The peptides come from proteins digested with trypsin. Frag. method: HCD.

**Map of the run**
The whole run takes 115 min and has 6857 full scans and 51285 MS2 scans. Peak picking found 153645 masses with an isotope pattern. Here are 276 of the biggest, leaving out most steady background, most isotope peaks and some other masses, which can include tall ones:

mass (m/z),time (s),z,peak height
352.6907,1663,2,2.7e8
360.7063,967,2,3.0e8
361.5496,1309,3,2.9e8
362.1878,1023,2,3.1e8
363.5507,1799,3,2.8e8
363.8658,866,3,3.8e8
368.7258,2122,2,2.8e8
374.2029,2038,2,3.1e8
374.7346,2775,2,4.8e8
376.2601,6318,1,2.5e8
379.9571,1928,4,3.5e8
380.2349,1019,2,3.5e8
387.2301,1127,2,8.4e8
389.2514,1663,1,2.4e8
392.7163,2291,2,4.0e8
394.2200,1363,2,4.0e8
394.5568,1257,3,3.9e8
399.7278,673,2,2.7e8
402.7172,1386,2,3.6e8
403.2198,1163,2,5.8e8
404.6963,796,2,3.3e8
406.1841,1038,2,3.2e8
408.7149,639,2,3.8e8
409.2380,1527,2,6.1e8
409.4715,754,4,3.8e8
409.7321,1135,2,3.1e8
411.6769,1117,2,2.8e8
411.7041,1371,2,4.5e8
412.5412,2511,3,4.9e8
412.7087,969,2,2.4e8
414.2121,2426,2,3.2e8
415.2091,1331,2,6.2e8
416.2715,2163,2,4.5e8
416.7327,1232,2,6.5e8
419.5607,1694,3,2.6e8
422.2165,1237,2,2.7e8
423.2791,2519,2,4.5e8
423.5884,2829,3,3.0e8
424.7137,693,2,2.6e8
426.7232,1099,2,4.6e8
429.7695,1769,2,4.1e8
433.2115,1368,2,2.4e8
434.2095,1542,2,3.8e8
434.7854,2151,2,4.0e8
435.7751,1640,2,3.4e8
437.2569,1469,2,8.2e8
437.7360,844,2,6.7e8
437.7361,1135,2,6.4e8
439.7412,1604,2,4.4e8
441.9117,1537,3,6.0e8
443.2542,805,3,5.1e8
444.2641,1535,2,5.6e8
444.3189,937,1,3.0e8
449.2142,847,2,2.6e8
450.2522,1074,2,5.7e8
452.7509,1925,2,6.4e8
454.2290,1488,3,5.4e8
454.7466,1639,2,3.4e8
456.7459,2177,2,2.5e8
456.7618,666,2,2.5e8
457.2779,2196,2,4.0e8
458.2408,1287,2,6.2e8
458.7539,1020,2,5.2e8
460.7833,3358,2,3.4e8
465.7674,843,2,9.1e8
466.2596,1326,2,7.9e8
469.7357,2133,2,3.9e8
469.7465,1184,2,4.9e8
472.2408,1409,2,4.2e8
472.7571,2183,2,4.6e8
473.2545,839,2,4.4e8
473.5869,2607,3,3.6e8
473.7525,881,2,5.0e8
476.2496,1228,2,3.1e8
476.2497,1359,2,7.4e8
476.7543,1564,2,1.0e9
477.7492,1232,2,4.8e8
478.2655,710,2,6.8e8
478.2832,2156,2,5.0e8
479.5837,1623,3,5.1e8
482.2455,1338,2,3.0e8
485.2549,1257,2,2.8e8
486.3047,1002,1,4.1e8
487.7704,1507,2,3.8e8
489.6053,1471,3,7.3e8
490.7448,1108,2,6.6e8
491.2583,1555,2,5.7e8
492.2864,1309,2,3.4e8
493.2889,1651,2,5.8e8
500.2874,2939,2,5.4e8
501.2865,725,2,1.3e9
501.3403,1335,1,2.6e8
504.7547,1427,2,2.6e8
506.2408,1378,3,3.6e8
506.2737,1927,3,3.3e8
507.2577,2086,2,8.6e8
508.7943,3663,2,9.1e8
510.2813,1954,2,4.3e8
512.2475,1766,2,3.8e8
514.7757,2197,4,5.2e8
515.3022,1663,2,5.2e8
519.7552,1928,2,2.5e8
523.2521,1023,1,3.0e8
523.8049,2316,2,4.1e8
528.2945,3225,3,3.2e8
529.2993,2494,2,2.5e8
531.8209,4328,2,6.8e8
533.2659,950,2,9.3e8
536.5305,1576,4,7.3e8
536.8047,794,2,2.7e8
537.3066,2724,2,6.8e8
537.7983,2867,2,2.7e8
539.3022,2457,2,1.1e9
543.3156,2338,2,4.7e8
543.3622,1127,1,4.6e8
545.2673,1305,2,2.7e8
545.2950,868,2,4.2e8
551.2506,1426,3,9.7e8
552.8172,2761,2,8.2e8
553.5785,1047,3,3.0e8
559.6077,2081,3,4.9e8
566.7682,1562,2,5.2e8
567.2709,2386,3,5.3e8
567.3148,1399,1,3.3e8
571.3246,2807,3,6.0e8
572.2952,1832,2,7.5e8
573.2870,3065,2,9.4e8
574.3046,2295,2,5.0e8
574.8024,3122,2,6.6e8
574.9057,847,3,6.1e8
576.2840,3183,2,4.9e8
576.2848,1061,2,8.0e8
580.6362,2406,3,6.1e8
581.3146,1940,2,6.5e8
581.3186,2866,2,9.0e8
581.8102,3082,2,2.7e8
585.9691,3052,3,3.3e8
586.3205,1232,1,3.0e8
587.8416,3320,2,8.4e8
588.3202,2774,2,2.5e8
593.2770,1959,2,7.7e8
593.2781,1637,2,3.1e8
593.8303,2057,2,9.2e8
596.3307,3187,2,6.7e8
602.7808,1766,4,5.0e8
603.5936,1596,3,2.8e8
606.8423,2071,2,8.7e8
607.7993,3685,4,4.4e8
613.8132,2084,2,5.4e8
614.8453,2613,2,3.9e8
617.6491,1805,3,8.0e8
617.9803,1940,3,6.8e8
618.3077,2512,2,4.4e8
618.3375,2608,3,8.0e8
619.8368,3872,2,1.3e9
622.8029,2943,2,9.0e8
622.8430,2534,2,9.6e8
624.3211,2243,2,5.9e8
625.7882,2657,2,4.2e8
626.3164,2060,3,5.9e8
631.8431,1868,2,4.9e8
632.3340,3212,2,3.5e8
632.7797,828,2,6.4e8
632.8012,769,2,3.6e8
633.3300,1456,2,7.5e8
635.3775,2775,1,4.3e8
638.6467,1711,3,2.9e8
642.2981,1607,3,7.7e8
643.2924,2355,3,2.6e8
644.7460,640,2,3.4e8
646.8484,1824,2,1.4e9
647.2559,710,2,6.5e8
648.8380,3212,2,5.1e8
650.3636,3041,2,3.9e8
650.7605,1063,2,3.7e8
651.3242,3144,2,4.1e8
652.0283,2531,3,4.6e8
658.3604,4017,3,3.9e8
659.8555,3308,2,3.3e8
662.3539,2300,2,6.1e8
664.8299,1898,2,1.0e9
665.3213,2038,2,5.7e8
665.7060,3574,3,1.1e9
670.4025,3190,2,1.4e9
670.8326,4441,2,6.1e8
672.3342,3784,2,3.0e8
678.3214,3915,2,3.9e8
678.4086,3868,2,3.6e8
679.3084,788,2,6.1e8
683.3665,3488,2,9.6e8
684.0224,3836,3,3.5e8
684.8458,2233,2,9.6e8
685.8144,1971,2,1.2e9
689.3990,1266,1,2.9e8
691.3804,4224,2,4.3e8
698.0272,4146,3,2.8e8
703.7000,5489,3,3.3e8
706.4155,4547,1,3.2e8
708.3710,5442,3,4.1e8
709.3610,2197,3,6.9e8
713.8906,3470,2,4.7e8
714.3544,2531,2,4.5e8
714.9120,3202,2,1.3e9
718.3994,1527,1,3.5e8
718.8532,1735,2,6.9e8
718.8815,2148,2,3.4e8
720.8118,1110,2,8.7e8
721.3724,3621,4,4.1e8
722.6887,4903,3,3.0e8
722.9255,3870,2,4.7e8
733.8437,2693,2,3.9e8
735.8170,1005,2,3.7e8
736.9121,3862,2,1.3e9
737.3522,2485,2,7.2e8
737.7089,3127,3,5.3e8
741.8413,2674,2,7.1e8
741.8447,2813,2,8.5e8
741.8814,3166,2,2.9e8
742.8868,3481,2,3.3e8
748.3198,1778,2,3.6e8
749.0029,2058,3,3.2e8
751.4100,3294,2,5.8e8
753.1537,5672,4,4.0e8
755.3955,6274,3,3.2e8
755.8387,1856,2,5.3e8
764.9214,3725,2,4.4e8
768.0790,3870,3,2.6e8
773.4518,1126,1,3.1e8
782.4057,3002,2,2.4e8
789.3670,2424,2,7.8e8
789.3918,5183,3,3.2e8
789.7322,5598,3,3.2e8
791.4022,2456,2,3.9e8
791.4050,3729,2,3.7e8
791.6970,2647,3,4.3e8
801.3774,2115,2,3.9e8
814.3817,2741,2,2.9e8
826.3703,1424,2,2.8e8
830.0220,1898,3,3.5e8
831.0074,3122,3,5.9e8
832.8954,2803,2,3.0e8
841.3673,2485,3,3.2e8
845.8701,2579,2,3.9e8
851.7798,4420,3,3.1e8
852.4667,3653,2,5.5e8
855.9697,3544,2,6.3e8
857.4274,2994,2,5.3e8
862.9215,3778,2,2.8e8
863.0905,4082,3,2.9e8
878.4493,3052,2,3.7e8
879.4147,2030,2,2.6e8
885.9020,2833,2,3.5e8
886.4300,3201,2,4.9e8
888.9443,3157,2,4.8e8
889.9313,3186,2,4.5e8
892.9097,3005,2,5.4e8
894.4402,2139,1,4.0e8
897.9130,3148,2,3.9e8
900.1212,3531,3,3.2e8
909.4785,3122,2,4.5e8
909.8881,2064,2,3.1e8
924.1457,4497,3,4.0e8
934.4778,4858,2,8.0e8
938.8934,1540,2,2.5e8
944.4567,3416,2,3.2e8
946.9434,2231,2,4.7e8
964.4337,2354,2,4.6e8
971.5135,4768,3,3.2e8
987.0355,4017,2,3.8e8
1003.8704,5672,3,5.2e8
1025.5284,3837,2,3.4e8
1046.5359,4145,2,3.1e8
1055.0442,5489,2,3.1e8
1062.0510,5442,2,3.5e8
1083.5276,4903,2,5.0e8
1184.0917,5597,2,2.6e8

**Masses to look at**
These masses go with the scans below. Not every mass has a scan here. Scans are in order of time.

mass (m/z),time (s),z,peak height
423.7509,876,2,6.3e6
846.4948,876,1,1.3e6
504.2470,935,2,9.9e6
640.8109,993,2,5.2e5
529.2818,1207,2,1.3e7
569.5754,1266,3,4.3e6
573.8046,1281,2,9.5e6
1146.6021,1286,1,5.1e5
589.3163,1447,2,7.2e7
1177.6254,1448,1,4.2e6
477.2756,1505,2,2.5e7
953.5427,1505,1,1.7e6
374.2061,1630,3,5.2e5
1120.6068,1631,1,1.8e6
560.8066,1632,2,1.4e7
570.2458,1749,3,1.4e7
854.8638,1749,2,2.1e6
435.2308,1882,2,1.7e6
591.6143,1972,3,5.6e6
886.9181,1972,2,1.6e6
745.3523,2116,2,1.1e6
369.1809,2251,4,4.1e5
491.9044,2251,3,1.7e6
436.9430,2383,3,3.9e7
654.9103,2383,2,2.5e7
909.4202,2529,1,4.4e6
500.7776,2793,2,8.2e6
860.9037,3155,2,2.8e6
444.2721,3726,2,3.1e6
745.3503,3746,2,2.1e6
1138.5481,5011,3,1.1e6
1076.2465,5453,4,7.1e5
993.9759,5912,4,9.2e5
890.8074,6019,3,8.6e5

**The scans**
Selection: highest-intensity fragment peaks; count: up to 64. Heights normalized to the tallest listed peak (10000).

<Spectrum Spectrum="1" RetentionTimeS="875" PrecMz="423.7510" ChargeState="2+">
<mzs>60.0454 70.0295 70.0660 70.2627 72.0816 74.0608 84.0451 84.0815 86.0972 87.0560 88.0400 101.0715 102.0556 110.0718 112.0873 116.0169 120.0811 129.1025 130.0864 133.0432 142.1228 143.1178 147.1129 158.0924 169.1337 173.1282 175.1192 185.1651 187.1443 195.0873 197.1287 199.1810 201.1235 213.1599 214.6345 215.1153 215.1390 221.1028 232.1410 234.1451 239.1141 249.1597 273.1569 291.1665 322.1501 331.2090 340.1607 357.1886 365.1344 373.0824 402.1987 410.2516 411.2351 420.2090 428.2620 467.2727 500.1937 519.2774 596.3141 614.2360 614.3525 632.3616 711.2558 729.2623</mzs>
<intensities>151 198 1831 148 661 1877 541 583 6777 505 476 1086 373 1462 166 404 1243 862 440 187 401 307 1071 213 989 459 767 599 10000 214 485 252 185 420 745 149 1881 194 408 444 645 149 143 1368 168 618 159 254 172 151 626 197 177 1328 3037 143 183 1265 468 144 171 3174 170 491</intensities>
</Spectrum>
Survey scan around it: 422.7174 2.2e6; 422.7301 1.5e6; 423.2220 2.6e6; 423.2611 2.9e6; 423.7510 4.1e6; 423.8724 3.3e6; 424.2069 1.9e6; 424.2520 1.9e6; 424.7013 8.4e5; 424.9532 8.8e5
Proposed sequence: TIIVEGSK
Certainty: 99%
Fragment matches:
60.0454 immonium S
72.0816 immonium V
74.0608 a1+
84.0451 immonium E-H2O
84.0815 immonium K-NH3
86.0972 immonium L/I
102.0556 immonium E
129.1025 y1-H2O+
130.0864 y1-NH3+
147.1129 y1+
185.1651 int. IV-CO
187.1443 a2+
197.1287 b2-H2O+
213.1599 int. IV
215.1390 b2+
234.1451 y2+
273.1569 y3-H2O+
291.1665 y3+
402.1987 y4-H2O+
420.2090 y4+
519.2774 y5+
614.3525 y6-H2O+
632.3616 y6+

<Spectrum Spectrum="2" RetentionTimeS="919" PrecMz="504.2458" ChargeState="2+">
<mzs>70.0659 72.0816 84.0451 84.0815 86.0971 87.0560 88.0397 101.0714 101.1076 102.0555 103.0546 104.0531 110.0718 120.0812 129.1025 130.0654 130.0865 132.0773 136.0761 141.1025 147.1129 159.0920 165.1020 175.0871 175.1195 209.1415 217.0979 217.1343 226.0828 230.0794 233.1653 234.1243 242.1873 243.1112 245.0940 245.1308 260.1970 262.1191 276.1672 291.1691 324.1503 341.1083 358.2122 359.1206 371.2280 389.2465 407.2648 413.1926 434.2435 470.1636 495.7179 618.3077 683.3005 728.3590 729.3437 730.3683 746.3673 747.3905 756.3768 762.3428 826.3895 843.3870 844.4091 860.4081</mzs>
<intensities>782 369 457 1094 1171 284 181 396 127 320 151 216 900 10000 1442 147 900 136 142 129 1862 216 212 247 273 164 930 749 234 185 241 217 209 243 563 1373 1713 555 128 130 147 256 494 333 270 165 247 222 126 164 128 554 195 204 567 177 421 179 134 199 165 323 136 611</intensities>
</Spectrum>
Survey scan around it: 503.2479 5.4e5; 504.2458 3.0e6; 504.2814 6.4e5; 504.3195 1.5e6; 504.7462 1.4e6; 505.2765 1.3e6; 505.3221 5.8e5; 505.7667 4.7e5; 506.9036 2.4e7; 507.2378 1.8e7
Proposed sequence: FNQNDELK
Certainty: 99%
Fragment matches:
84.0451 immonium E-H2O
84.0815 immonium K-NH3
86.0971 immonium L/I
87.0560 immonium N
88.0397 immonium D
101.0714 immonium Q
101.1076 immonium K
102.0555 immonium E
120.0812 immonium F
129.1025 y1-H2O+
130.0865 y1-NH3+
147.1129 y1+
230.0794 int. ND
234.1243 a2+
242.1873 y2-H2O+
243.1112 int. NQ
245.0940 b2-NH3+
260.1970 y2+
262.1191 b2+
341.1083 int. NDE-H2O
359.1206 int. NDE
371.2280 y3-H2O+
618.3077 y5+
728.3590 y6-H2O+
729.3437 y6-NH3+
746.3673 y6+
843.3870 y7-NH3+
860.4081 y7+

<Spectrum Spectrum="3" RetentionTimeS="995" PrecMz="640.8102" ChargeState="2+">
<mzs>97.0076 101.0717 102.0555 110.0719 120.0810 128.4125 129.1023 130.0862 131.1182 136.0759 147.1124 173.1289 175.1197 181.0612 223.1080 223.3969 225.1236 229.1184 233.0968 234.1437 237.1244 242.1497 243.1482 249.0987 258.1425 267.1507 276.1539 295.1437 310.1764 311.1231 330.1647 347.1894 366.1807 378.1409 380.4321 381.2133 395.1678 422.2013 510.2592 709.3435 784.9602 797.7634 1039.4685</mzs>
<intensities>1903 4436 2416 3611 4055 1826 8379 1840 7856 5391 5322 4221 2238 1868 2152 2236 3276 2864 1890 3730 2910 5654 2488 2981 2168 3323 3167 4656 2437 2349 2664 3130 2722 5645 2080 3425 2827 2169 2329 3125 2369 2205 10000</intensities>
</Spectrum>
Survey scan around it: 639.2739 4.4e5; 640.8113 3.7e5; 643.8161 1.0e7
Proposed sequence: IQSENAQEFSK
Certainty: 99%
Fragment matches:
101.0717 immonium Q
102.0555 immonium E
120.0810 immonium F
129.1023 y1-H2O+
130.0862 y1-NH3+
147.1124 y1+
225.1236 b2-NH3+
234.1437 y2+
242.1497 b2+
381.2133 y3+
510.2592 y4+
709.3435 y6+
1039.4685 y9+

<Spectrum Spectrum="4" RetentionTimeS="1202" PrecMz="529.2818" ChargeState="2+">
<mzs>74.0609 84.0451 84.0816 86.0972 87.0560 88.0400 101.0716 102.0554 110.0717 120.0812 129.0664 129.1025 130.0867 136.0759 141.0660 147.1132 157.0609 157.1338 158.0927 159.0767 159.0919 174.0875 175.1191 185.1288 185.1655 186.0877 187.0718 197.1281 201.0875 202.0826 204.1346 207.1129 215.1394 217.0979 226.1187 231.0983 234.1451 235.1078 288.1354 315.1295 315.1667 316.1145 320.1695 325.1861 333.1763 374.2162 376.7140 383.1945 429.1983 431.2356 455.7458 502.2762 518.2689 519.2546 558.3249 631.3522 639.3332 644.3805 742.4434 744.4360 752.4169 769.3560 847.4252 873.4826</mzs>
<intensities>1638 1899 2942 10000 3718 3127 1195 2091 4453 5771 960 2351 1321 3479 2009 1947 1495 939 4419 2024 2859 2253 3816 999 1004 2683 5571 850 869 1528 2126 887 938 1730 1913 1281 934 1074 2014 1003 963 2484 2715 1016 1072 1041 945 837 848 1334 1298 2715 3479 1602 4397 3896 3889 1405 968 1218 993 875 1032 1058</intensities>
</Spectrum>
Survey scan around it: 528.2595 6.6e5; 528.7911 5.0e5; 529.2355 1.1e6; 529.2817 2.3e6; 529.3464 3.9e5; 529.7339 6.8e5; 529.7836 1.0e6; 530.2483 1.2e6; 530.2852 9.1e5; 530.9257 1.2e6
Proposed sequence: FSALHQAQR
Certainty: 99%
Fragment matches:
84.0451 immonium Q-NH3
86.0972 immonium L/I
101.0716 immonium Q
110.0717 immonium H
120.0812 immonium F
158.0927 y1-NH3+
175.1191 y1+
207.1129 a2+
217.0979 b2-H2O+
235.1078 b2+
288.1354 b3-H2O+
320.1695 y5++
374.2162 y3+
376.7140 y6++
455.7458 y8++
502.2762 y4+
639.3332 y5+
752.4169 y6+

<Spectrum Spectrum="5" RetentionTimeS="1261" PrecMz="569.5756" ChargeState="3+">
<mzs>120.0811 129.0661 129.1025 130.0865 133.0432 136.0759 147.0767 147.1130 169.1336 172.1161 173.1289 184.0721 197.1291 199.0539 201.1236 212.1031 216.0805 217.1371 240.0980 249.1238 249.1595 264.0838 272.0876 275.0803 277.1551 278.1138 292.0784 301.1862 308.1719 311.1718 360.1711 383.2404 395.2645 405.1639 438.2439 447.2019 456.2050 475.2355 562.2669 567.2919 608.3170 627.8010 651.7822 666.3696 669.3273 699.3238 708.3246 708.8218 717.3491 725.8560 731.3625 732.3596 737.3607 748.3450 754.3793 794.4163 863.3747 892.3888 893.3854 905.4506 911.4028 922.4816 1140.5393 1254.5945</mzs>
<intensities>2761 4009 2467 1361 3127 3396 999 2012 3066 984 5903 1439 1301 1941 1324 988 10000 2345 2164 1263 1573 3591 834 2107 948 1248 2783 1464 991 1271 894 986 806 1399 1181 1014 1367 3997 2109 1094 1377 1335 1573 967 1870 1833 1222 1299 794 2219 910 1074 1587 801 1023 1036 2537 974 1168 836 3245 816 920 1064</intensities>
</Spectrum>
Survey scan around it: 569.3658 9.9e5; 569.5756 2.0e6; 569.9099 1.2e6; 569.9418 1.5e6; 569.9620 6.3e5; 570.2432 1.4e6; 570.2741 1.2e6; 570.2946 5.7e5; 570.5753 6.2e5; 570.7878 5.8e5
Proposed sequence: C(cam)MLYNNPDHSPC(cam)AK
Certainty: 99%
Fragment matches:
129.1025 y1-H2O+
130.0865 y1-NH3+
133.0432 a1+
136.0759 immonium Y
147.1130 y1+
201.1236 y2-NH3+
264.0838 a2+
292.0784 b2+
360.1711 y3-H2O+
405.1639 b3+
447.2019 y8-H2O++
456.2050 y8++
475.2355 y4+
562.2669 y5+
651.7822 y11++
699.3238 y6+
708.3246 y12++
708.8218 y12++ M+1
893.3854 y8-H2O+
911.4028 y8+
Likely co-fragmented peptide: EQPVNSMQQVEHGPK, 3+, precursor 569.94. Ions: y3+ 301.1862, y4+ 438.2439, y5+ 567.2919, y7+ 794.4163, y8+ 922.4816, y11+ 1254.5945

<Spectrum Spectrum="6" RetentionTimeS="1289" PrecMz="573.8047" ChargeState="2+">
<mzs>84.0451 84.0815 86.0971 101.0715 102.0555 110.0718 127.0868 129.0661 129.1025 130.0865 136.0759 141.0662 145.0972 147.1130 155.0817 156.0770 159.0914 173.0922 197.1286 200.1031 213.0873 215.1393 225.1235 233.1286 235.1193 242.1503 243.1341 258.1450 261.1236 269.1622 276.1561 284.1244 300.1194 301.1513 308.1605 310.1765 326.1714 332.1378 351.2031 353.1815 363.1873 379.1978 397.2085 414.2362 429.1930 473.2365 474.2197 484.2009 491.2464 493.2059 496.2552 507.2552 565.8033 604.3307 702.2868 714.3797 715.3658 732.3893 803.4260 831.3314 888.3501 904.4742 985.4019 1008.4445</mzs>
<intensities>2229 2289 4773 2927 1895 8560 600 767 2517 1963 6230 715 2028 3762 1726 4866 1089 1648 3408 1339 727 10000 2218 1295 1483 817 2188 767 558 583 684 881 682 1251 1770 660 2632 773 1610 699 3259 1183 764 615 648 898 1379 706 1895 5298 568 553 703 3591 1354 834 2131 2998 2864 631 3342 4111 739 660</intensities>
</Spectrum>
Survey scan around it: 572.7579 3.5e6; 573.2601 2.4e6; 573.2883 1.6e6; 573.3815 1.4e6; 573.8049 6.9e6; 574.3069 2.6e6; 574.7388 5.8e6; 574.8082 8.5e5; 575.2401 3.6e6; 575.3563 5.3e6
Proposed sequence: ELTAQLQSEK
Certainty: 99%
Fragment matches:
84.0451 immonium E-H2O
84.0815 immonium K-NH3
86.0971 immonium L/I
101.0715 immonium Q
102.0555 a1+
129.1025 y1-H2O+
130.0865 y1-NH3+
145.0972 int. TA-CO
147.1130 y1+
155.0817 int. TA-H2O
173.0922 int. TA
200.1031 int. AQ
215.1393 a2+
225.1235 b2-H2O+
242.1503 int. QL
243.1341 b2+
258.1450 y2-H2O+
276.1561 y2+
301.1513 int. TAQ
326.1714 b3-H2O+
363.1873 y3+
397.2085 b4-H2O+
414.2362 int. LTAQ
473.2365 y4-H2O+
474.2197 y4-NH3+
491.2464 y4+
604.3307 y5+
714.3797 y6-H2O+
715.3658 y6-NH3+
732.3893 y6+
803.4260 y7+
904.4742 y8+
Likely co-fragmented peptide: YPGEGTDC(cam)IH, 2+, precursor 574.74. Ions: y1+ 156.0770, b2+ 261.1236, y2+ 269.1622, y3+ 429.1930, y6+ 702.2868, y7+ 831.3314, y8+ 888.3501, y9+ 985.4019

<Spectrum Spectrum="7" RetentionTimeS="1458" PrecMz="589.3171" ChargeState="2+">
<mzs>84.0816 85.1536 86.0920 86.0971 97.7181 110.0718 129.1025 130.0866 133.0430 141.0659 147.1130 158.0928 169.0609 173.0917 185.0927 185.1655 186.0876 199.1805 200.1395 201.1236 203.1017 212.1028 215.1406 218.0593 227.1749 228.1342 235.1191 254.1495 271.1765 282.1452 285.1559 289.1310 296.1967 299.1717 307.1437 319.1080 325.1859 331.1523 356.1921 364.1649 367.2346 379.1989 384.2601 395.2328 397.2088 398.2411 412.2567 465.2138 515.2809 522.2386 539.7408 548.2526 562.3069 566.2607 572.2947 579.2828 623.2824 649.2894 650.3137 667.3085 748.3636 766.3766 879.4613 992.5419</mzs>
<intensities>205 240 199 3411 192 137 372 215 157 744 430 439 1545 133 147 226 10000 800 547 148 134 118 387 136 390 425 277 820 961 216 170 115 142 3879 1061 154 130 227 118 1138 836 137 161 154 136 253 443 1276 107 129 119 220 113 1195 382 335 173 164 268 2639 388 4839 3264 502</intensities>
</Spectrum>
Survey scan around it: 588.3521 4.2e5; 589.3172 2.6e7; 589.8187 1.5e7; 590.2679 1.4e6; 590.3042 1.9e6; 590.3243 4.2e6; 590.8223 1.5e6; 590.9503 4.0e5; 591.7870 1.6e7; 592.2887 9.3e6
Proposed sequence: ANIIVTTTGC(cam)K
Certainty: 99%
Fragment matches:
84.0816 immonium K-NH3
86.0971 immonium L/I
129.1025 y1-H2O+
130.0866 y1-NH3+
133.0430 immonium C(cam)
147.1130 y1+
158.0928 a2+
169.0609 b2-NH3+
185.0927 int. TT-H2O
186.0876 b2+
199.1805 int. II-CO
200.1395 int. NI-CO
201.1236 int. VT
203.1017 int. TT
218.0593 int. GC(cam)
227.1749 int. II
228.1342 int. NI
271.1765 a3+
282.1452 b3-NH3+
289.1310 y2-H2O+
299.1717 b3+
307.1437 y2+
319.1080 int. TGC(cam)
364.1649 y3+
384.2601 a4+
395.2328 b4-NH3+
412.2567 b4+
465.2138 y4+
548.2526 y5-H2O+
566.2607 y5+
667.3085 y6+
748.3636 y7-H2O+
766.3766 y7+
879.4613 y8+
992.5419 y9+

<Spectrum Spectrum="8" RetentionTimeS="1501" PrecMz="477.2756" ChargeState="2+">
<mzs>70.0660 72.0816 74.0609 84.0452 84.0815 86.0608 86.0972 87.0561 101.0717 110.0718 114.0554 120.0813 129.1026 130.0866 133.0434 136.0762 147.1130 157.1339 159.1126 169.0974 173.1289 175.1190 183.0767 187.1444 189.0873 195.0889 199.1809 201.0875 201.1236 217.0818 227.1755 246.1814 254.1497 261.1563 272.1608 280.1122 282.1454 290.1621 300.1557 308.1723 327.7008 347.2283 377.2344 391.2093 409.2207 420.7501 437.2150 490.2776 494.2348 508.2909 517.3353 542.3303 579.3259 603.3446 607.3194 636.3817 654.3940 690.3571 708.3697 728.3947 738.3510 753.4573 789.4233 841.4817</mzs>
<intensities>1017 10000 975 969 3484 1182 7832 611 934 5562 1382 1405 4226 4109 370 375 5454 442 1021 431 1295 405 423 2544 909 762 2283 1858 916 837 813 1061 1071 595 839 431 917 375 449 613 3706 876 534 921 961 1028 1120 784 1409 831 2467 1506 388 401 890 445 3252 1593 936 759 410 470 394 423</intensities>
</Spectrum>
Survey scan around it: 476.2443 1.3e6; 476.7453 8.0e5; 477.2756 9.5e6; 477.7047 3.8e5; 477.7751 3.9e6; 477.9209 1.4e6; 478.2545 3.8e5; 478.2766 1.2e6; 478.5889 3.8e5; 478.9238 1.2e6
Proposed sequence: (ac)-ASVHGITVK
Certainty: 99%
Fragment matches:
72.0816 immonium V
74.0609 immonium T
84.0815 immonium K-NH3
86.0608 a1+
86.0972 immonium L/I
110.0718 immonium H
114.0554 b1+
129.1026 y1-H2O+
130.0866 y1-NH3+
147.1130 y1+
173.1289 int. TV-CO
183.0767 b2-H2O+
195.0889 int. HG
201.0875 b2+
201.1236 int. TV
246.1814 y2+
272.1608 a3+
282.1454 b3-H2O+
300.1557 b3+
308.1723 int. HGI
327.7008 y6++
347.2283 y3+
377.2344 y7++
409.2207 a4+
420.7501 y8++
437.2150 b4+
494.2348 b5+
517.3353 y5+
579.3259 a6+
607.3194 b6+
636.3817 y6-H2O+
654.3940 y6+
690.3571 b7-H2O+
708.3697 b7+
753.4573 y7+
789.4233 b8-H2O+

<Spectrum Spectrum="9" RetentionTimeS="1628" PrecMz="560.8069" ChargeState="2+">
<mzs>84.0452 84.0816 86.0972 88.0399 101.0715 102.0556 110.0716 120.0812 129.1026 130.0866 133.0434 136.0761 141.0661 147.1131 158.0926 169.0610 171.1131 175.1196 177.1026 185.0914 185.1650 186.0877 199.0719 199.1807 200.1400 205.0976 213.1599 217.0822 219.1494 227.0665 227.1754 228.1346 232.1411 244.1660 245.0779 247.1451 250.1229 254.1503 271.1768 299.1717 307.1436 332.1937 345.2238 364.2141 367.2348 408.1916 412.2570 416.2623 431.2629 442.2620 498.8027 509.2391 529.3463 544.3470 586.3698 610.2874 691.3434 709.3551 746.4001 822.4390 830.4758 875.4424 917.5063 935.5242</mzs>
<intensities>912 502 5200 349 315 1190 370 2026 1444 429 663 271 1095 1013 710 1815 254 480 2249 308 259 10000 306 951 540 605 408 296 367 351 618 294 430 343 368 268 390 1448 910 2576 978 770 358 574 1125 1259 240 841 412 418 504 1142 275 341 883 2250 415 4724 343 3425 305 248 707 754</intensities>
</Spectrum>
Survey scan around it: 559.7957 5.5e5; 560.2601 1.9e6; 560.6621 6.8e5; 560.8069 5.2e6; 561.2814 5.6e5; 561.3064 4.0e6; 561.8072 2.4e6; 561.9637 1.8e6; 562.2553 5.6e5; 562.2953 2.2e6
Compared with scan 7, this peptide measures about 57.02 Da lighter. The peaks in common include scan 7's b2+, b3+, b4+ and y1+. Shifted by that mass: scan 7's y2+ to 250.1229, y3+ to 307.1436, y4+ to 408.1916, y5+ to 509.2391, y6+ to 610.2874.
Proposed sequence: ANIIVTTTGCK
Certainty: 99%
Fragment matches:
84.0816 immonium K-NH3
86.0972 immonium L/I
129.1026 y1-H2O+
130.0866 y1-NH3+
147.1131 y1+
158.0926 a2+
169.0610 b2-NH3+
185.1650 int. IV-CO
186.0877 b2+
199.1807 int. II-CO
200.1400 int. NI-CO
213.1599 int. IV
227.1754 int. II
228.1346 int. NI
250.1229 y2+
271.1768 a3+
299.1717 b3+
307.1436 y3+
408.1916 y4+
412.2570 b4+
509.2391 y5+
610.2874 y6+
691.3434 y7-H2O+
709.3551 y7+
822.4390 y8+
917.5063 y9-H2O+
935.5242 y9+

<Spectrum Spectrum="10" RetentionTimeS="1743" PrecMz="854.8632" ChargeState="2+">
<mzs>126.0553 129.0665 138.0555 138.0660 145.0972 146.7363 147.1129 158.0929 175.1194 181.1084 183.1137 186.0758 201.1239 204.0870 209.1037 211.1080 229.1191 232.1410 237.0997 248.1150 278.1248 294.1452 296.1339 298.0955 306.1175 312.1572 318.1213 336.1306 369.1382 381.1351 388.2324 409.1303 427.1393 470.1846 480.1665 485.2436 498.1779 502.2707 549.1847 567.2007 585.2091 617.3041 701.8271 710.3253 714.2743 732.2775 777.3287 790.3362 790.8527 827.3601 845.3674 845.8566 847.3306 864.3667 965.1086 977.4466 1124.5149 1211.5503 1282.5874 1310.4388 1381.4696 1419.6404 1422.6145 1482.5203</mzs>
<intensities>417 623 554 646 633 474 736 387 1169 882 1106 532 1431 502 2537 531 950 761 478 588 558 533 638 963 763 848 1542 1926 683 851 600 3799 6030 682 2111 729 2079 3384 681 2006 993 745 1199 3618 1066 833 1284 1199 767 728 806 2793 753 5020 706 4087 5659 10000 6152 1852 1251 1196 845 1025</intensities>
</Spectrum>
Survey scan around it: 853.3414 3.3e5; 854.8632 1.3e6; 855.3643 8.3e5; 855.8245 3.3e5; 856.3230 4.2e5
Proposed sequence: EC(cam)HASFLSC(cam)DNGVGR
Certainty: 99%
Fragment matches:
158.0929 y1-NH3+
175.1194 y1+
181.1084 int. HA-CO
183.1137 int. LS-H2O
201.1239 int. LS
209.1037 int. HA
232.1410 y2+
278.1248 int. HAS-H2O
296.1339 int. HAS
298.0955 int. C(cam)H
388.2324 y4+
409.1303 b3-H2O+
427.1393 b3+
470.1846 a4+
480.1665 b4-H2O+
485.2436 y5-NH3+
498.1779 b4+
502.2707 y5+
567.2007 b5-H2O+
585.2091 b5+
617.3041 y6+
710.3253 y13++
714.2743 b6-H2O+
732.2775 b6+
777.3287 y7+
790.3362 y14++
827.3601 b7-H2O+
845.3674 b7+
845.8566 p-H2O++
847.3306 y8-NH3+
864.3667 y8+
977.4466 y9+
1124.5149 y10+
1211.5503 y11+
1282.5874 y12+
1419.6404 y13+

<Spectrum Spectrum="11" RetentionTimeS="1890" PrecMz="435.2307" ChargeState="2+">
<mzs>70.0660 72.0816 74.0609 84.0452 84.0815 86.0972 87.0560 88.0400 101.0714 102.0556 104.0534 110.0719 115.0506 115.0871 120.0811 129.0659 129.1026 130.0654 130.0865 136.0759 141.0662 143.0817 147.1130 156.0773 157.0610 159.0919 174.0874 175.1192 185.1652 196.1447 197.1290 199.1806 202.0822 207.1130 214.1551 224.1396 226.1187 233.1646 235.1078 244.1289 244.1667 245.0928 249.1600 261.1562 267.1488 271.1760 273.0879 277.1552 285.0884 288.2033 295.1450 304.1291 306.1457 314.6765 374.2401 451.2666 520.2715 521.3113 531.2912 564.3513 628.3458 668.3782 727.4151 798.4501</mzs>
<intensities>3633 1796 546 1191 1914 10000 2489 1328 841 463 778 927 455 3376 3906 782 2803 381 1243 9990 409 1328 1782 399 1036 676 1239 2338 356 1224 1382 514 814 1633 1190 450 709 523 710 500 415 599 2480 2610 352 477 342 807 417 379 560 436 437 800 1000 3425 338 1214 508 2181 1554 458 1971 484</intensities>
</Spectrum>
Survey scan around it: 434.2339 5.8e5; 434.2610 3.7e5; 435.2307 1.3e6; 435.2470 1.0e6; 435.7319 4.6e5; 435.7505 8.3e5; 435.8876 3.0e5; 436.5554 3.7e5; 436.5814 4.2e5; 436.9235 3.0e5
Proposed sequence: NSFFINK
Certainty: 99%
Fragment matches:
84.0815 immonium K-NH3
86.0972 immonium L/I
87.0560 a1+
120.0811 immonium F
129.1026 y1-H2O+
130.0865 y1-NH3+
147.1130 y1+
174.0874 a2+
202.0822 b2+
244.1289 y2-NH3+
261.1562 y2+
374.2401 y3+
521.3113 y4+
668.3782 y5+
Likely co-fragmented peptide: AAYIYIR, 2+, precursor 435.25. Ions: b2+ 143.0817, y1+ 175.1192, y2+ 288.2033, b3+ 306.1457, y3+ 451.2666, y4+ 564.3513, y5+ 727.4151, y6+ 798.4501

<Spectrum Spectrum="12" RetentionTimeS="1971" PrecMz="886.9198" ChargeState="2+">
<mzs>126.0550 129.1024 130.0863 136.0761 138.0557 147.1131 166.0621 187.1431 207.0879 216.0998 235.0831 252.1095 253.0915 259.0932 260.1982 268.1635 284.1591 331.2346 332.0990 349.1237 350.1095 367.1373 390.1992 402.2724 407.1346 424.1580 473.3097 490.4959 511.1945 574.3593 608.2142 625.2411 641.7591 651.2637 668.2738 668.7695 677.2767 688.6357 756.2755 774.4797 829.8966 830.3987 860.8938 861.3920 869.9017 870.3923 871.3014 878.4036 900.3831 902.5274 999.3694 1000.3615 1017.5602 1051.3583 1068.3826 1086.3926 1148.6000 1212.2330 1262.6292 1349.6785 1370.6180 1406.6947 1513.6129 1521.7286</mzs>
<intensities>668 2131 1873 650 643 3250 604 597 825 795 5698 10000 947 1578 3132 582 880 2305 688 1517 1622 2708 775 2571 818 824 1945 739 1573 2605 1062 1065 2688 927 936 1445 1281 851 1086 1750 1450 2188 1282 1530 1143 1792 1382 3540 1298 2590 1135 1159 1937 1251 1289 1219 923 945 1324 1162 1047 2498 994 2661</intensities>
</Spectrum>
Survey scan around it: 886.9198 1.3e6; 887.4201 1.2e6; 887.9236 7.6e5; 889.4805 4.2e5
Proposed sequence: NHDGSNMDGASITAAALK
Certainty: 99%
Fragment matches:
129.1024 y1-H2O+
130.0863 y1-NH3+
147.1131 y1+
216.0998 int. GAS
235.0831 b2-NH3+
252.1095 b2+
253.0915 int. HD
260.1982 y2+
331.2346 y3+
349.1237 b3-H2O+
350.1095 b3-NH3+
367.1373 b3+
402.2724 y4+
407.1346 b4-NH3+
424.1580 b4+
473.3097 y5+
511.1945 b5+
574.3593 y6+
608.2142 b6-NH3+
625.2411 b6+
641.7591 b13-H2O++
677.2767 b14-H2O++
756.2755 b7+
774.4797 y8+
829.8966 y17++
830.3987 y17++ M+1
871.3014 b8+
878.4036 p-NH3++
902.5274 y10+
999.3694 b10+
1017.5602 y11+
1068.3826 b11-H2O+
1086.3926 b11+
1148.6000 y12+
1349.6785 y14+
1406.6947 y15+
1521.7286 y16+

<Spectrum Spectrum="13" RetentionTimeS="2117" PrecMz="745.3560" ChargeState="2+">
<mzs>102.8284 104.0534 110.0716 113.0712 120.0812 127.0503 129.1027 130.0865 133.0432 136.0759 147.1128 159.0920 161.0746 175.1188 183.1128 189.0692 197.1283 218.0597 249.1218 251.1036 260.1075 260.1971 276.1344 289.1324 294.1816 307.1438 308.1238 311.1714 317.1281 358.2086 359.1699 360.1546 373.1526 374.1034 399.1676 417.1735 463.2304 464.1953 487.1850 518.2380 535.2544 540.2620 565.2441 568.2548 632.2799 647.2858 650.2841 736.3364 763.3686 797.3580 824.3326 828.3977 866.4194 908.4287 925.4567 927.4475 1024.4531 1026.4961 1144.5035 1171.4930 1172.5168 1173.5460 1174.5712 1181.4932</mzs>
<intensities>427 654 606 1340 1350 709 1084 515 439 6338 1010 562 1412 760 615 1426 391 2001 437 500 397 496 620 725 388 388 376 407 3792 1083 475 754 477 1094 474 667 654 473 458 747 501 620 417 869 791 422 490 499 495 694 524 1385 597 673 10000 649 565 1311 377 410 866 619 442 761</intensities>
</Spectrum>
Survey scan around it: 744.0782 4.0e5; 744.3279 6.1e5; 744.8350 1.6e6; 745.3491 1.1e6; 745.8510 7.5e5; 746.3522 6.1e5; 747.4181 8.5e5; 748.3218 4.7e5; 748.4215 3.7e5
Proposed sequence: GMQFTPPVNC(cam)PNK
Certainty: 90%
Fragment matches:
104.0534 immonium M
120.0812 immonium F
129.1027 y1-H2O+
130.0865 y1-NH3+
133.0432 immonium C(cam)
147.1128 y1+
161.0746 a2+
189.0692 b2+
197.1283 int. PV
249.1218 int. FT
260.1075 int. MQ
276.1344 int. QF
289.1324 a3+
294.1816 int. PPV
311.1714 int. PVN
317.1281 b3+
358.2086 y3+
463.2304 y8++
464.1953 b4+
518.2380 y4+
565.2441 b5+
568.2548 int. PPVNC(cam)
632.2799 y5+
736.3364 p-H2O++
828.3977 y7+
908.4287 y8-NH3+
925.4567 y8+
1026.4961 y9+

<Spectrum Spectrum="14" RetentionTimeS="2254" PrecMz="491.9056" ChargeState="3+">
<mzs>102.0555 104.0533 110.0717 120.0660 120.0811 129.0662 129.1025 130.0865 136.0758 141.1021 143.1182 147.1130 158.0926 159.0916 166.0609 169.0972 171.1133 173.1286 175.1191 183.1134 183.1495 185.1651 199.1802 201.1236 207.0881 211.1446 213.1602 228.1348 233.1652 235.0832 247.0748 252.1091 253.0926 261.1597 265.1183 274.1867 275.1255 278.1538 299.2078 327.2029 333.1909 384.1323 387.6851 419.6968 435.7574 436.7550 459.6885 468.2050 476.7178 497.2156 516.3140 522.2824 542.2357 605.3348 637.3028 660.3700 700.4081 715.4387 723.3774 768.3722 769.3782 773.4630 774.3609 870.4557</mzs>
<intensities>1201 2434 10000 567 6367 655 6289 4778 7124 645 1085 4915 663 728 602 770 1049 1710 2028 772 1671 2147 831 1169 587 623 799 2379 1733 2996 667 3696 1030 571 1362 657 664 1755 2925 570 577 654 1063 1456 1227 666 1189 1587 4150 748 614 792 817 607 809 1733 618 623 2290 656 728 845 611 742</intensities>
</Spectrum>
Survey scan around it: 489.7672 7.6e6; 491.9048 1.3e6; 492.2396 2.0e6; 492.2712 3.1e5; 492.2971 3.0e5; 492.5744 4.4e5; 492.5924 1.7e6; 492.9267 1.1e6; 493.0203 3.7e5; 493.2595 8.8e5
Proposed sequence: NHFSTLHDMIMK
Certainty: 99%
Fragment matches:
104.0533 immonium M
110.0717 immonium H
120.0811 immonium F
129.1025 y1-H2O+
130.0865 y1-NH3+
147.1130 y1+
235.0832 b2-NH3+
247.0748 int. DM
252.1091 b2+
253.0926 int. HD
278.1538 y2+
384.1323 int. HDM
387.6851 y6++
468.2050 b4-H2O+
476.7178 b8++
497.2156 int. LHDM
522.2824 y4+
542.2357 b9++
637.3028 y5+
774.3609 y6+

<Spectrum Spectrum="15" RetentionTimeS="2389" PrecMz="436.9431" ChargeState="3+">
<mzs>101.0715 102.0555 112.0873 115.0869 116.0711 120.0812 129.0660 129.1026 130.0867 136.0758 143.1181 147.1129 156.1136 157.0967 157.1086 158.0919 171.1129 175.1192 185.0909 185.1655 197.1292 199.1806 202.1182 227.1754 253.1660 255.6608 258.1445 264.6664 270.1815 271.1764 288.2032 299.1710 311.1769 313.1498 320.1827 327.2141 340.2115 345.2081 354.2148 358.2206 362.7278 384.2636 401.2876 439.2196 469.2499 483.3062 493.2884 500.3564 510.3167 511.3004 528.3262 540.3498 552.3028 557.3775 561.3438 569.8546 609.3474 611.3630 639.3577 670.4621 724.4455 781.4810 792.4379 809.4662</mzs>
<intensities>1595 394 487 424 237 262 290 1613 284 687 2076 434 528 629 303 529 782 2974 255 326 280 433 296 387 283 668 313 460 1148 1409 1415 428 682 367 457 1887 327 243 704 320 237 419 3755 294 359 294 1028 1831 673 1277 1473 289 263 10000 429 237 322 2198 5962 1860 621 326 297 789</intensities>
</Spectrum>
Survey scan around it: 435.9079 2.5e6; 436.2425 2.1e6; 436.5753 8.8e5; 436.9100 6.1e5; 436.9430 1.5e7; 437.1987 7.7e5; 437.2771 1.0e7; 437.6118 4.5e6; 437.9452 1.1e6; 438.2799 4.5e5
Proposed sequence: GLRPSQIGVILR
Certainty: 99%
Fragment matches:
101.0715 immonium Q
112.0873 immonium R-NH3
129.1026 int. GV-CO
143.1181 a2+
157.0967 int. GV
157.1086 y1-H2O+
158.0919 y1-NH3+
171.1129 b2+
175.1192 y1+
185.0909 int. PS
199.1806 int. IL-CO
227.1754 int. IL
270.1815 int. IGV
271.1764 y2-NH3+
288.2032 y2+
299.1710 int. QIG
311.1769 b6-H2O++
313.1498 int. PSQ
320.1827 b6++
327.2141 b3+
384.2636 y3-NH3+
401.2876 y3+
469.2499 int. RPSQ
483.3062 a5+
493.2884 b5-H2O+
500.3564 y4+
511.3004 b5+
540.3498 y5-NH3+
557.3775 y5+
561.3438 y10-NH3++
569.8546 y10++
611.3630 a6+
639.3577 b6+
670.4621 y6+
792.4379 b8-NH3+
809.4662 b8+

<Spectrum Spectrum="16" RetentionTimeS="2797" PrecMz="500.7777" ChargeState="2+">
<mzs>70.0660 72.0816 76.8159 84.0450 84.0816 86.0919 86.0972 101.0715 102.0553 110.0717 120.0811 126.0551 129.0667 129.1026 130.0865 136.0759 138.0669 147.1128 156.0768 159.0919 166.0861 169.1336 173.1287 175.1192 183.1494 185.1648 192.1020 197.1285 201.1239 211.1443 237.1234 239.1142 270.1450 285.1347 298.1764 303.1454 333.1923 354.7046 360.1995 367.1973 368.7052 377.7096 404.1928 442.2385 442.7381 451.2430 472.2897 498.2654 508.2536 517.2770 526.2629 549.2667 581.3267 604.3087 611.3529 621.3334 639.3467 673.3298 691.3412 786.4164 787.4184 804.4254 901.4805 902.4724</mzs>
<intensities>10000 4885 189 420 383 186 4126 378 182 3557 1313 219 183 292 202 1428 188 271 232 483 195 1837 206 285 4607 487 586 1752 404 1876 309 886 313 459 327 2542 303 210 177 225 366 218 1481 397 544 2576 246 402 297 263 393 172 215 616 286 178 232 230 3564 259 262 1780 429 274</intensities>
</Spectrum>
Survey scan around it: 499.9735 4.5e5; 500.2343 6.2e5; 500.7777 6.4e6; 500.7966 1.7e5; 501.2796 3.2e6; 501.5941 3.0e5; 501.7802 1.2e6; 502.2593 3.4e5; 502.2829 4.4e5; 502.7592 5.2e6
Proposed sequence: VPLSSITHF
Certainty: 99%
Fragment matches:
70.0660 immonium P
72.0816 immonium V
86.0972 immonium L/I
110.0717 immonium H
120.0811 immonium F
166.0861 y1+
169.1336 a2+
173.1287 int. LS-CO
183.1494 int. PL-CO
197.1285 b2+
201.1239 int. LS
211.1443 int. PL
239.1142 int. TH
285.1347 y2-H2O+
298.1764 int. PLS
303.1454 y2+
404.1928 y3+
442.2385 y8-H2O++
451.2430 y8++
517.2770 y4+
604.3087 y5+
673.3298 y6-H2O+
691.3412 y6+
786.4164 y7-H2O+
787.4184 y7-H2O+ M+1
804.4254 y7+
901.4805 y8+

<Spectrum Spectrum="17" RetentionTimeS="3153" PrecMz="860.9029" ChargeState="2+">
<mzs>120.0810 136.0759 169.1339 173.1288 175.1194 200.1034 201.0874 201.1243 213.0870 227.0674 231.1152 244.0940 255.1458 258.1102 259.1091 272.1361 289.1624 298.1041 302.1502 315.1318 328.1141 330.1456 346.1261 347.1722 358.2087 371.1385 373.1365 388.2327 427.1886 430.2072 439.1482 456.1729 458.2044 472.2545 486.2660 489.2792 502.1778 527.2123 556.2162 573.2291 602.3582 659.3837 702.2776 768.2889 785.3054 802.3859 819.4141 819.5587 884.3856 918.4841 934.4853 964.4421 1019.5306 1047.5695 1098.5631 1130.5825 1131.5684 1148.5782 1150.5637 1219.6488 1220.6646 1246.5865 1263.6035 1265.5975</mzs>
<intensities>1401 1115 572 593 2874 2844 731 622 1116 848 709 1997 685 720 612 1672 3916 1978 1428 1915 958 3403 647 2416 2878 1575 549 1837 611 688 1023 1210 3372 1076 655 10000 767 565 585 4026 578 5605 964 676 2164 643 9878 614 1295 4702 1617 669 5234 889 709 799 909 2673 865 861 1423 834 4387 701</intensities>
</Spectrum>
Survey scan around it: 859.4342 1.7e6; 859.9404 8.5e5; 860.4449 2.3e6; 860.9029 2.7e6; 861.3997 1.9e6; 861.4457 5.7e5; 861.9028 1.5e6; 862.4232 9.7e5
Proposed sequence: (pyro)-QFAQDETVC(cam)GITVNR
Certainty: 99%
Fragment matches:
120.0810 immonium F
173.1288 int. TV-CO
175.1194 y1+
200.1034 int. AQ
201.1243 int. TV
231.1152 a2+
244.0940 int. QD
259.1091 b2+
272.1361 y2-NH3+
289.1624 y2+
302.1502 a3+
315.1318 int. AQD
328.1141 int. DET-H2O
330.1456 b3+
346.1261 int. DET
347.1722 int. FAQ
373.1365 int. QDE
388.2327 y3+
430.2072 a4+
458.2044 b4+
472.2545 y4-NH3+
489.2792 y4+
573.2291 b5+
602.3582 y5+
659.3837 y6+
702.2776 b6+
785.3054 b7-H2O+
802.3859 y7-NH3+
819.4141 y7+
884.3856 b8-H2O+
918.4841 y8+
1019.5306 y9+
1148.5782 y10+
1246.5865 y11-NH3+
1263.6035 y11+

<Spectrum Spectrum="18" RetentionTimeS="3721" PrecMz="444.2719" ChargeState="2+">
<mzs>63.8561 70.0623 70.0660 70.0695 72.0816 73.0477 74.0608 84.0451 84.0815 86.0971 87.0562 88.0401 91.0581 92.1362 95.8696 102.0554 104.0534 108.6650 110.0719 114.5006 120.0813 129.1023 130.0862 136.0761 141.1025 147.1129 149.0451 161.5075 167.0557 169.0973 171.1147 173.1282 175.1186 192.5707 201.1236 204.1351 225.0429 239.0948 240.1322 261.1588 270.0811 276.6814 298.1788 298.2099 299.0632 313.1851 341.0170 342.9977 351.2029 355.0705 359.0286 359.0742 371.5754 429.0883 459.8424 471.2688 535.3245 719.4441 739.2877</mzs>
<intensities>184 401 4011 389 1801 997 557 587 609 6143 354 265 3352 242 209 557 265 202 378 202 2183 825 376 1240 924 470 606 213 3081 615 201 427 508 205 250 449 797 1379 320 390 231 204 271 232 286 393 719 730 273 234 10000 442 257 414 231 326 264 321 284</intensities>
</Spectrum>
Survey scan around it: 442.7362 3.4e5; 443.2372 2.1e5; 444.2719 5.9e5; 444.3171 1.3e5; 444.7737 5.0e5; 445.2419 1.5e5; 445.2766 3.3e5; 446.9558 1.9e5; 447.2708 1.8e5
Proposed sequence: PAALALFGK
Certainty: 70%
Fragment matches:
70.0660 immonium P
84.0815 immonium K-NH3
86.0971 immonium L/I
120.0813 immonium F
129.1023 y1-H2O+
130.0862 y1-NH3+
141.1025 a2+
147.1129 y1+
169.0973 b2+
204.1351 y2+
240.1322 b3+
298.2099 int. LAL
351.2029 y3+
535.3245 y5+
719.4441 y7+

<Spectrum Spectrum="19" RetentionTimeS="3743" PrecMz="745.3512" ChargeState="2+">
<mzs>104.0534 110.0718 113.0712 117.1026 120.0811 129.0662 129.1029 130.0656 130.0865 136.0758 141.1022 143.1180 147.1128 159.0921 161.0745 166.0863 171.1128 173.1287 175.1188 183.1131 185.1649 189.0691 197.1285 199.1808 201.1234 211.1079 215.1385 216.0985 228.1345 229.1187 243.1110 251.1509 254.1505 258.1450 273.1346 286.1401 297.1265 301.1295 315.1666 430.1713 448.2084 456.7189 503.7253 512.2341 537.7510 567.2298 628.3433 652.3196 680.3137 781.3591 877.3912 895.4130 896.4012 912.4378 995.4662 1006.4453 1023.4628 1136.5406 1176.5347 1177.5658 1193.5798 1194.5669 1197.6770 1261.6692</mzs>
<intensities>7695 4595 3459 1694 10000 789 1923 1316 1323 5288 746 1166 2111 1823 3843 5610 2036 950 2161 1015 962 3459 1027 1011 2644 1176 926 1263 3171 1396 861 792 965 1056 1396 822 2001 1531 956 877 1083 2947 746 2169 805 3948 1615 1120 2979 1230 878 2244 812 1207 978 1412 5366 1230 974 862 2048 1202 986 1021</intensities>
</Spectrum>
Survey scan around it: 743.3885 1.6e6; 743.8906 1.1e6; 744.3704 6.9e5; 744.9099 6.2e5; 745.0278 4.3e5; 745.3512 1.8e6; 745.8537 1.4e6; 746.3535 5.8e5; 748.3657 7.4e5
Proposed sequence: NWEHITNQIGMF
Certainty: 99%
Fragment matches:
104.0534 immonium M
110.0718 immonium H
120.0811 immonium F
143.1180 int. IG-CO
159.0921 immonium W
161.0745 int. GM-CO
166.0863 y1+
171.1128 int. IG
189.0691 int. GM
197.1285 int. IT-H2O
215.1385 int. IT
216.0985 int. TN
251.1509 int. HI
273.1346 a2+
297.1265 y2+
301.1295 b2+
430.1713 b3+
448.2084 b7++
503.7253 b8-NH3++
512.2341 b8++
567.2298 b4+
652.3196 a5+
680.3137 b5+
781.3591 b6+
877.3912 b7-H2O+
895.4130 b7+
995.4662 a8+
1006.4453 b8-NH3+
1023.4628 b8+
1136.5406 b9+
1176.5347 b10-NH3+
1193.5798 b10+

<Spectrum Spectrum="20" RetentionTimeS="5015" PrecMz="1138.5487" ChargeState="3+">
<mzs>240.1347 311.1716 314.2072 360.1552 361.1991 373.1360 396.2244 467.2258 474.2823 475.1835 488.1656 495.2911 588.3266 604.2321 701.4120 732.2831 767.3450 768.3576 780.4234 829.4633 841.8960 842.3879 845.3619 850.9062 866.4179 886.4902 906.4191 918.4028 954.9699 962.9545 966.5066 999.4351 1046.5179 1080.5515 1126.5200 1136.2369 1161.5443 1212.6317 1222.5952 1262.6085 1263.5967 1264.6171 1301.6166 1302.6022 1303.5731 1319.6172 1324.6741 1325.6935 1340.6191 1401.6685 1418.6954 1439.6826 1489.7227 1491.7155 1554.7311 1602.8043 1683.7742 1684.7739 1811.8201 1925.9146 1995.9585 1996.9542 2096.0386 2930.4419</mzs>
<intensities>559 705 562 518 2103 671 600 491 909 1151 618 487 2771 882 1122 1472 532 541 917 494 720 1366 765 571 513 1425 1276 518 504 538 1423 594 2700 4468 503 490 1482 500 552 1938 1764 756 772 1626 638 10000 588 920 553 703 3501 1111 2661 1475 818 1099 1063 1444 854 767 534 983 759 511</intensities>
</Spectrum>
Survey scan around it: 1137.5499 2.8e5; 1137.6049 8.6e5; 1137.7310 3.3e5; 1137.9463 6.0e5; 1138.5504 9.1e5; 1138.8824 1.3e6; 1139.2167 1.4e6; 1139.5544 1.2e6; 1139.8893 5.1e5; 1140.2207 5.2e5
Proposed sequence: TLVTDLHWNPFDDEQLAVGTDC(cam)GQINLWR
Certainty: 99%
Fragment matches:
314.2072 b3+
360.1552 int. PFD
361.1991 y2+
373.1360 int. DEQ
467.2258 int. TDLH
474.2823 y3+
475.1835 int. PFDD
488.1656 int. DDEQ
588.3266 y4+
701.4120 y5+
732.2831 int. PFDDEQ
780.4234 b7+
829.4633 y6+
842.3879 b14++
886.4902 y7+
906.4191 b15++
962.9545 b16++
966.5066 b8+
1046.5179 y8+
1080.5515 b9+
1161.5443 y9+
1262.6085 y10+
1301.6166 y11-H2O+
1302.6022 y11-NH3+
1319.6172 y11+
1324.6741 b11+
1401.6685 y12-NH3+
1418.6954 y12+
1439.6826 b12+
1489.7227 y13+
1554.7311 b13+
1602.8043 y14+
1683.7742 b14+
1684.7739 b14+ M+1
1811.8201 b15+
1995.9585 b17+
1996.9542 b17+ M+1

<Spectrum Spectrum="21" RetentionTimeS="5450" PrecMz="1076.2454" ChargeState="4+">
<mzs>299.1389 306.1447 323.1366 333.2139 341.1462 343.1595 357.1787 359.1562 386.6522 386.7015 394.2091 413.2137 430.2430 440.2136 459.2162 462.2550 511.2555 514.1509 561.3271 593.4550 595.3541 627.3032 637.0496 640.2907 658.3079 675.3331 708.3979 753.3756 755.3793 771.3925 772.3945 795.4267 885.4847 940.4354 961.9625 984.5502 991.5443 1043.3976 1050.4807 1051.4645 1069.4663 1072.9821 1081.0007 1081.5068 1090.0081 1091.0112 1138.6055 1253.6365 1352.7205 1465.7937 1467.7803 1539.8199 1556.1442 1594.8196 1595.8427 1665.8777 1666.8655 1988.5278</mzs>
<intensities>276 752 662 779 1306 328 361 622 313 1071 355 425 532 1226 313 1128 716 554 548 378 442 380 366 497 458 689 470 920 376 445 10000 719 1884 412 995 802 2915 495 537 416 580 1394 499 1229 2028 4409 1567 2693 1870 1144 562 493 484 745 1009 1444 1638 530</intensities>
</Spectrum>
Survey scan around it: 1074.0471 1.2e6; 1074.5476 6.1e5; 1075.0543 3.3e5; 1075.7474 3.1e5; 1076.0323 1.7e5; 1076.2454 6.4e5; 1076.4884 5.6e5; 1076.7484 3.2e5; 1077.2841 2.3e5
Proposed sequence: AAYYSNGNVEIASN(deam)WLMEHMDDSDINDLFVIPSGTPSAR picked at isotope +1
Certainty: 25%
Could also be: AAYYSNGNVEIASNWLMEHMDDSDIN(deam)DLFVIPSGTPSAR picked at isotope +1 20%; AAYYSNGNVEIASNWLMEHMDDSDINDLFVIPSGTPSAR picked at isotope +2 10%; AAYYSN(deam)GNVEIASNWLMEHMDDSDINDLFVIPSGTPSAR picked at isotope +1 5%
Fragment matches (top candidate):
306.1447 b3+
343.1595 int. NVE
357.1787 int. TPSA
386.7015 y8++
413.2137 y4-NH3+
430.2430 y4+
440.2136 int. PSGTP
658.3079 y7-NH3+
675.3331 y7+
755.3793 y8-NH3+
772.3945 y8+
885.4847 y9+
984.5502 y10+
1051.4645 b10-H2O+
1069.4663 b10+

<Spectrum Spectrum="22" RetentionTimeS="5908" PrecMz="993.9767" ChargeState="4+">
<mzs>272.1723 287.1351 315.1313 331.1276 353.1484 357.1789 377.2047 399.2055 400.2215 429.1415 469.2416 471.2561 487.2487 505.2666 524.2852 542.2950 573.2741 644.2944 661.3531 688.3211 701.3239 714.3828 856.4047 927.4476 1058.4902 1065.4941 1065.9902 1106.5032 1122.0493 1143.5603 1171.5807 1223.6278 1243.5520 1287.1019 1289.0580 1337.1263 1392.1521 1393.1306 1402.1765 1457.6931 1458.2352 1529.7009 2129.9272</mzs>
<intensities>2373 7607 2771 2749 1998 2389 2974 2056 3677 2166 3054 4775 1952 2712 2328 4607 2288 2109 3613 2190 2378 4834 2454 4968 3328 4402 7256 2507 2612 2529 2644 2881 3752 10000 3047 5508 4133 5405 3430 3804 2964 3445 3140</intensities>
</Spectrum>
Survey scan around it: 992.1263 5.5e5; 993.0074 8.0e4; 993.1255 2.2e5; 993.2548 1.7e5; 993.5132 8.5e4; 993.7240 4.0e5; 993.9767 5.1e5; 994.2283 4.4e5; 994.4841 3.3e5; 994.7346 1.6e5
Proposed sequence: SAQLAAAQDAMIQVSDQLYQFYHQMTQNQGVQTEK picked at isotope +2
Certainty: 60%
Could also be: SAQLAAAQDAMIQVSDQLYQFYHQMTQN(deam)QGVQTEK picked at isotope +1 10%
Fragment matches (top candidate):
287.1351 b3+
315.1313 int. AQD
331.1276 int. SDQ
357.1789 int. DQL
377.2047 y3+
400.2215 b4+
471.2561 b5+
487.2487 y4-H2O+
505.2666 y4+
524.2852 b6-H2O+
542.2950 b6+
661.3531 y6+
856.4047 b9+
927.4476 b10+
1058.4902 b11+
1065.4941 y17++
1065.9902 y17++ M+1
1122.0493 y18++
1171.5807 b12+
1243.5520 y20++
1287.1019 y21++
1392.1521 y23-NH3++

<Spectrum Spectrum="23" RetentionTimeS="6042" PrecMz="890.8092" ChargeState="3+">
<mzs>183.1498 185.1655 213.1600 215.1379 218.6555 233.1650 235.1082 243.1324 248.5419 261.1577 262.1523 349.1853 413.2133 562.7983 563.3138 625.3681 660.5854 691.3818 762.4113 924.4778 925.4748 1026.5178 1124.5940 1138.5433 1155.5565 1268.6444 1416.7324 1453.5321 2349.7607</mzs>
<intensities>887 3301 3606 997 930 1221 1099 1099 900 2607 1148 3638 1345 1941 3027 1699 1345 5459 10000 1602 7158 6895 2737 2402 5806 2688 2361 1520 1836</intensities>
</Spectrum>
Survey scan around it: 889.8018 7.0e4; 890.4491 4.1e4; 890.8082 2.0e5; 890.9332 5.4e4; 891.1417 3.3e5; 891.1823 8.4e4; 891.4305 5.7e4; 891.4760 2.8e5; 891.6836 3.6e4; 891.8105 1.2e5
Proposed sequence: LVAGGGAVETSLSLFLETYAQTLSSR
Certainty: 90%
Fragment matches:
185.1655 a2+
213.1600 b2+
215.1379 int. TL
233.1650 int. LF-CO
235.1082 int. YA
243.1324 int. LE
261.1577 int. LF
262.1523 y2+
349.1853 y3+
563.3138 y5+
625.3681 b8+
691.3818 y6+
762.4113 y7+
924.4778 b11-H2O+
925.4748 y8+
1026.5178 y9+
1124.5940 b13-H2O+
1138.5433 y10-NH3+
1155.5565 y10+
1268.6444 y11+

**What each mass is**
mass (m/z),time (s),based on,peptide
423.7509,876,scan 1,TIIVEGSK
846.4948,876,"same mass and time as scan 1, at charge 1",TIIVEGSK
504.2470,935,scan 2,FNQNDELK
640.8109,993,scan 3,IQSENAQEFSK
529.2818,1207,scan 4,FSALHQAQR
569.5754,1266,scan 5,C(cam)MLYNNPDHSPC(cam)AK
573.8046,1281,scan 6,ELTAQLQSEK
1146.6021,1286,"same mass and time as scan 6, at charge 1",ELTAQLQSEK
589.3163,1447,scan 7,ANIIVTTTGC(cam)K
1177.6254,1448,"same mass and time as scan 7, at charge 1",ANIIVTTTGC(cam)K
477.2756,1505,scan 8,(ac)-ASVHGITVK
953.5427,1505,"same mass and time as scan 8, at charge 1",(ac)-ASVHGITVK
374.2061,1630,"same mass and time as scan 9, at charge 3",ANIIVTTTGCK
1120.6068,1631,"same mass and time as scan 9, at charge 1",ANIIVTTTGCK
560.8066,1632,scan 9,ANIIVTTTGCK
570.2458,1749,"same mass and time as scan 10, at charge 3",EC(cam)HASFLSC(cam)DNGVGR
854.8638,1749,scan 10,EC(cam)HASFLSC(cam)DNGVGR
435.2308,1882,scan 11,NSFFINK
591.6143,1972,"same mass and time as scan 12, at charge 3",NHDGSNMDGASITAAALK
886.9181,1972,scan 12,NHDGSNMDGASITAAALK
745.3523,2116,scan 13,GMQFTPPVNC(cam)PNK
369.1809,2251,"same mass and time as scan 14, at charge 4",NHFSTLHDMIMK
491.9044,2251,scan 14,NHFSTLHDMIMK
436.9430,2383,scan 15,GLRPSQIGVILR
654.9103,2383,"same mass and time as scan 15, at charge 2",GLRPSQIGVILR
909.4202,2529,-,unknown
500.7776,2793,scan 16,VPLSSITHF
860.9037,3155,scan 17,(pyro)-QFAQDETVC(cam)GITVNR
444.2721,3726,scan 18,PAALALFGK (uncertain)
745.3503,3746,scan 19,NWEHITNQIGMF
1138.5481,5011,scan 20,TLVTDLHWNPFDDEQLAVGTDC(cam)GQINLWR
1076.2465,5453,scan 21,AAYYSNGNVEIASN(deam)WLMEHMDDSDINDLFVIPSGTPSAR picked at isotope +1 (only a guess)
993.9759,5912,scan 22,SAQLAAAQDAMIQVSDQLYQFYHQMTQNQGVQTEK picked at isotope +2 (uncertain)
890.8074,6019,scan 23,LVAGGGAVETSLSLFLETYAQTLSSR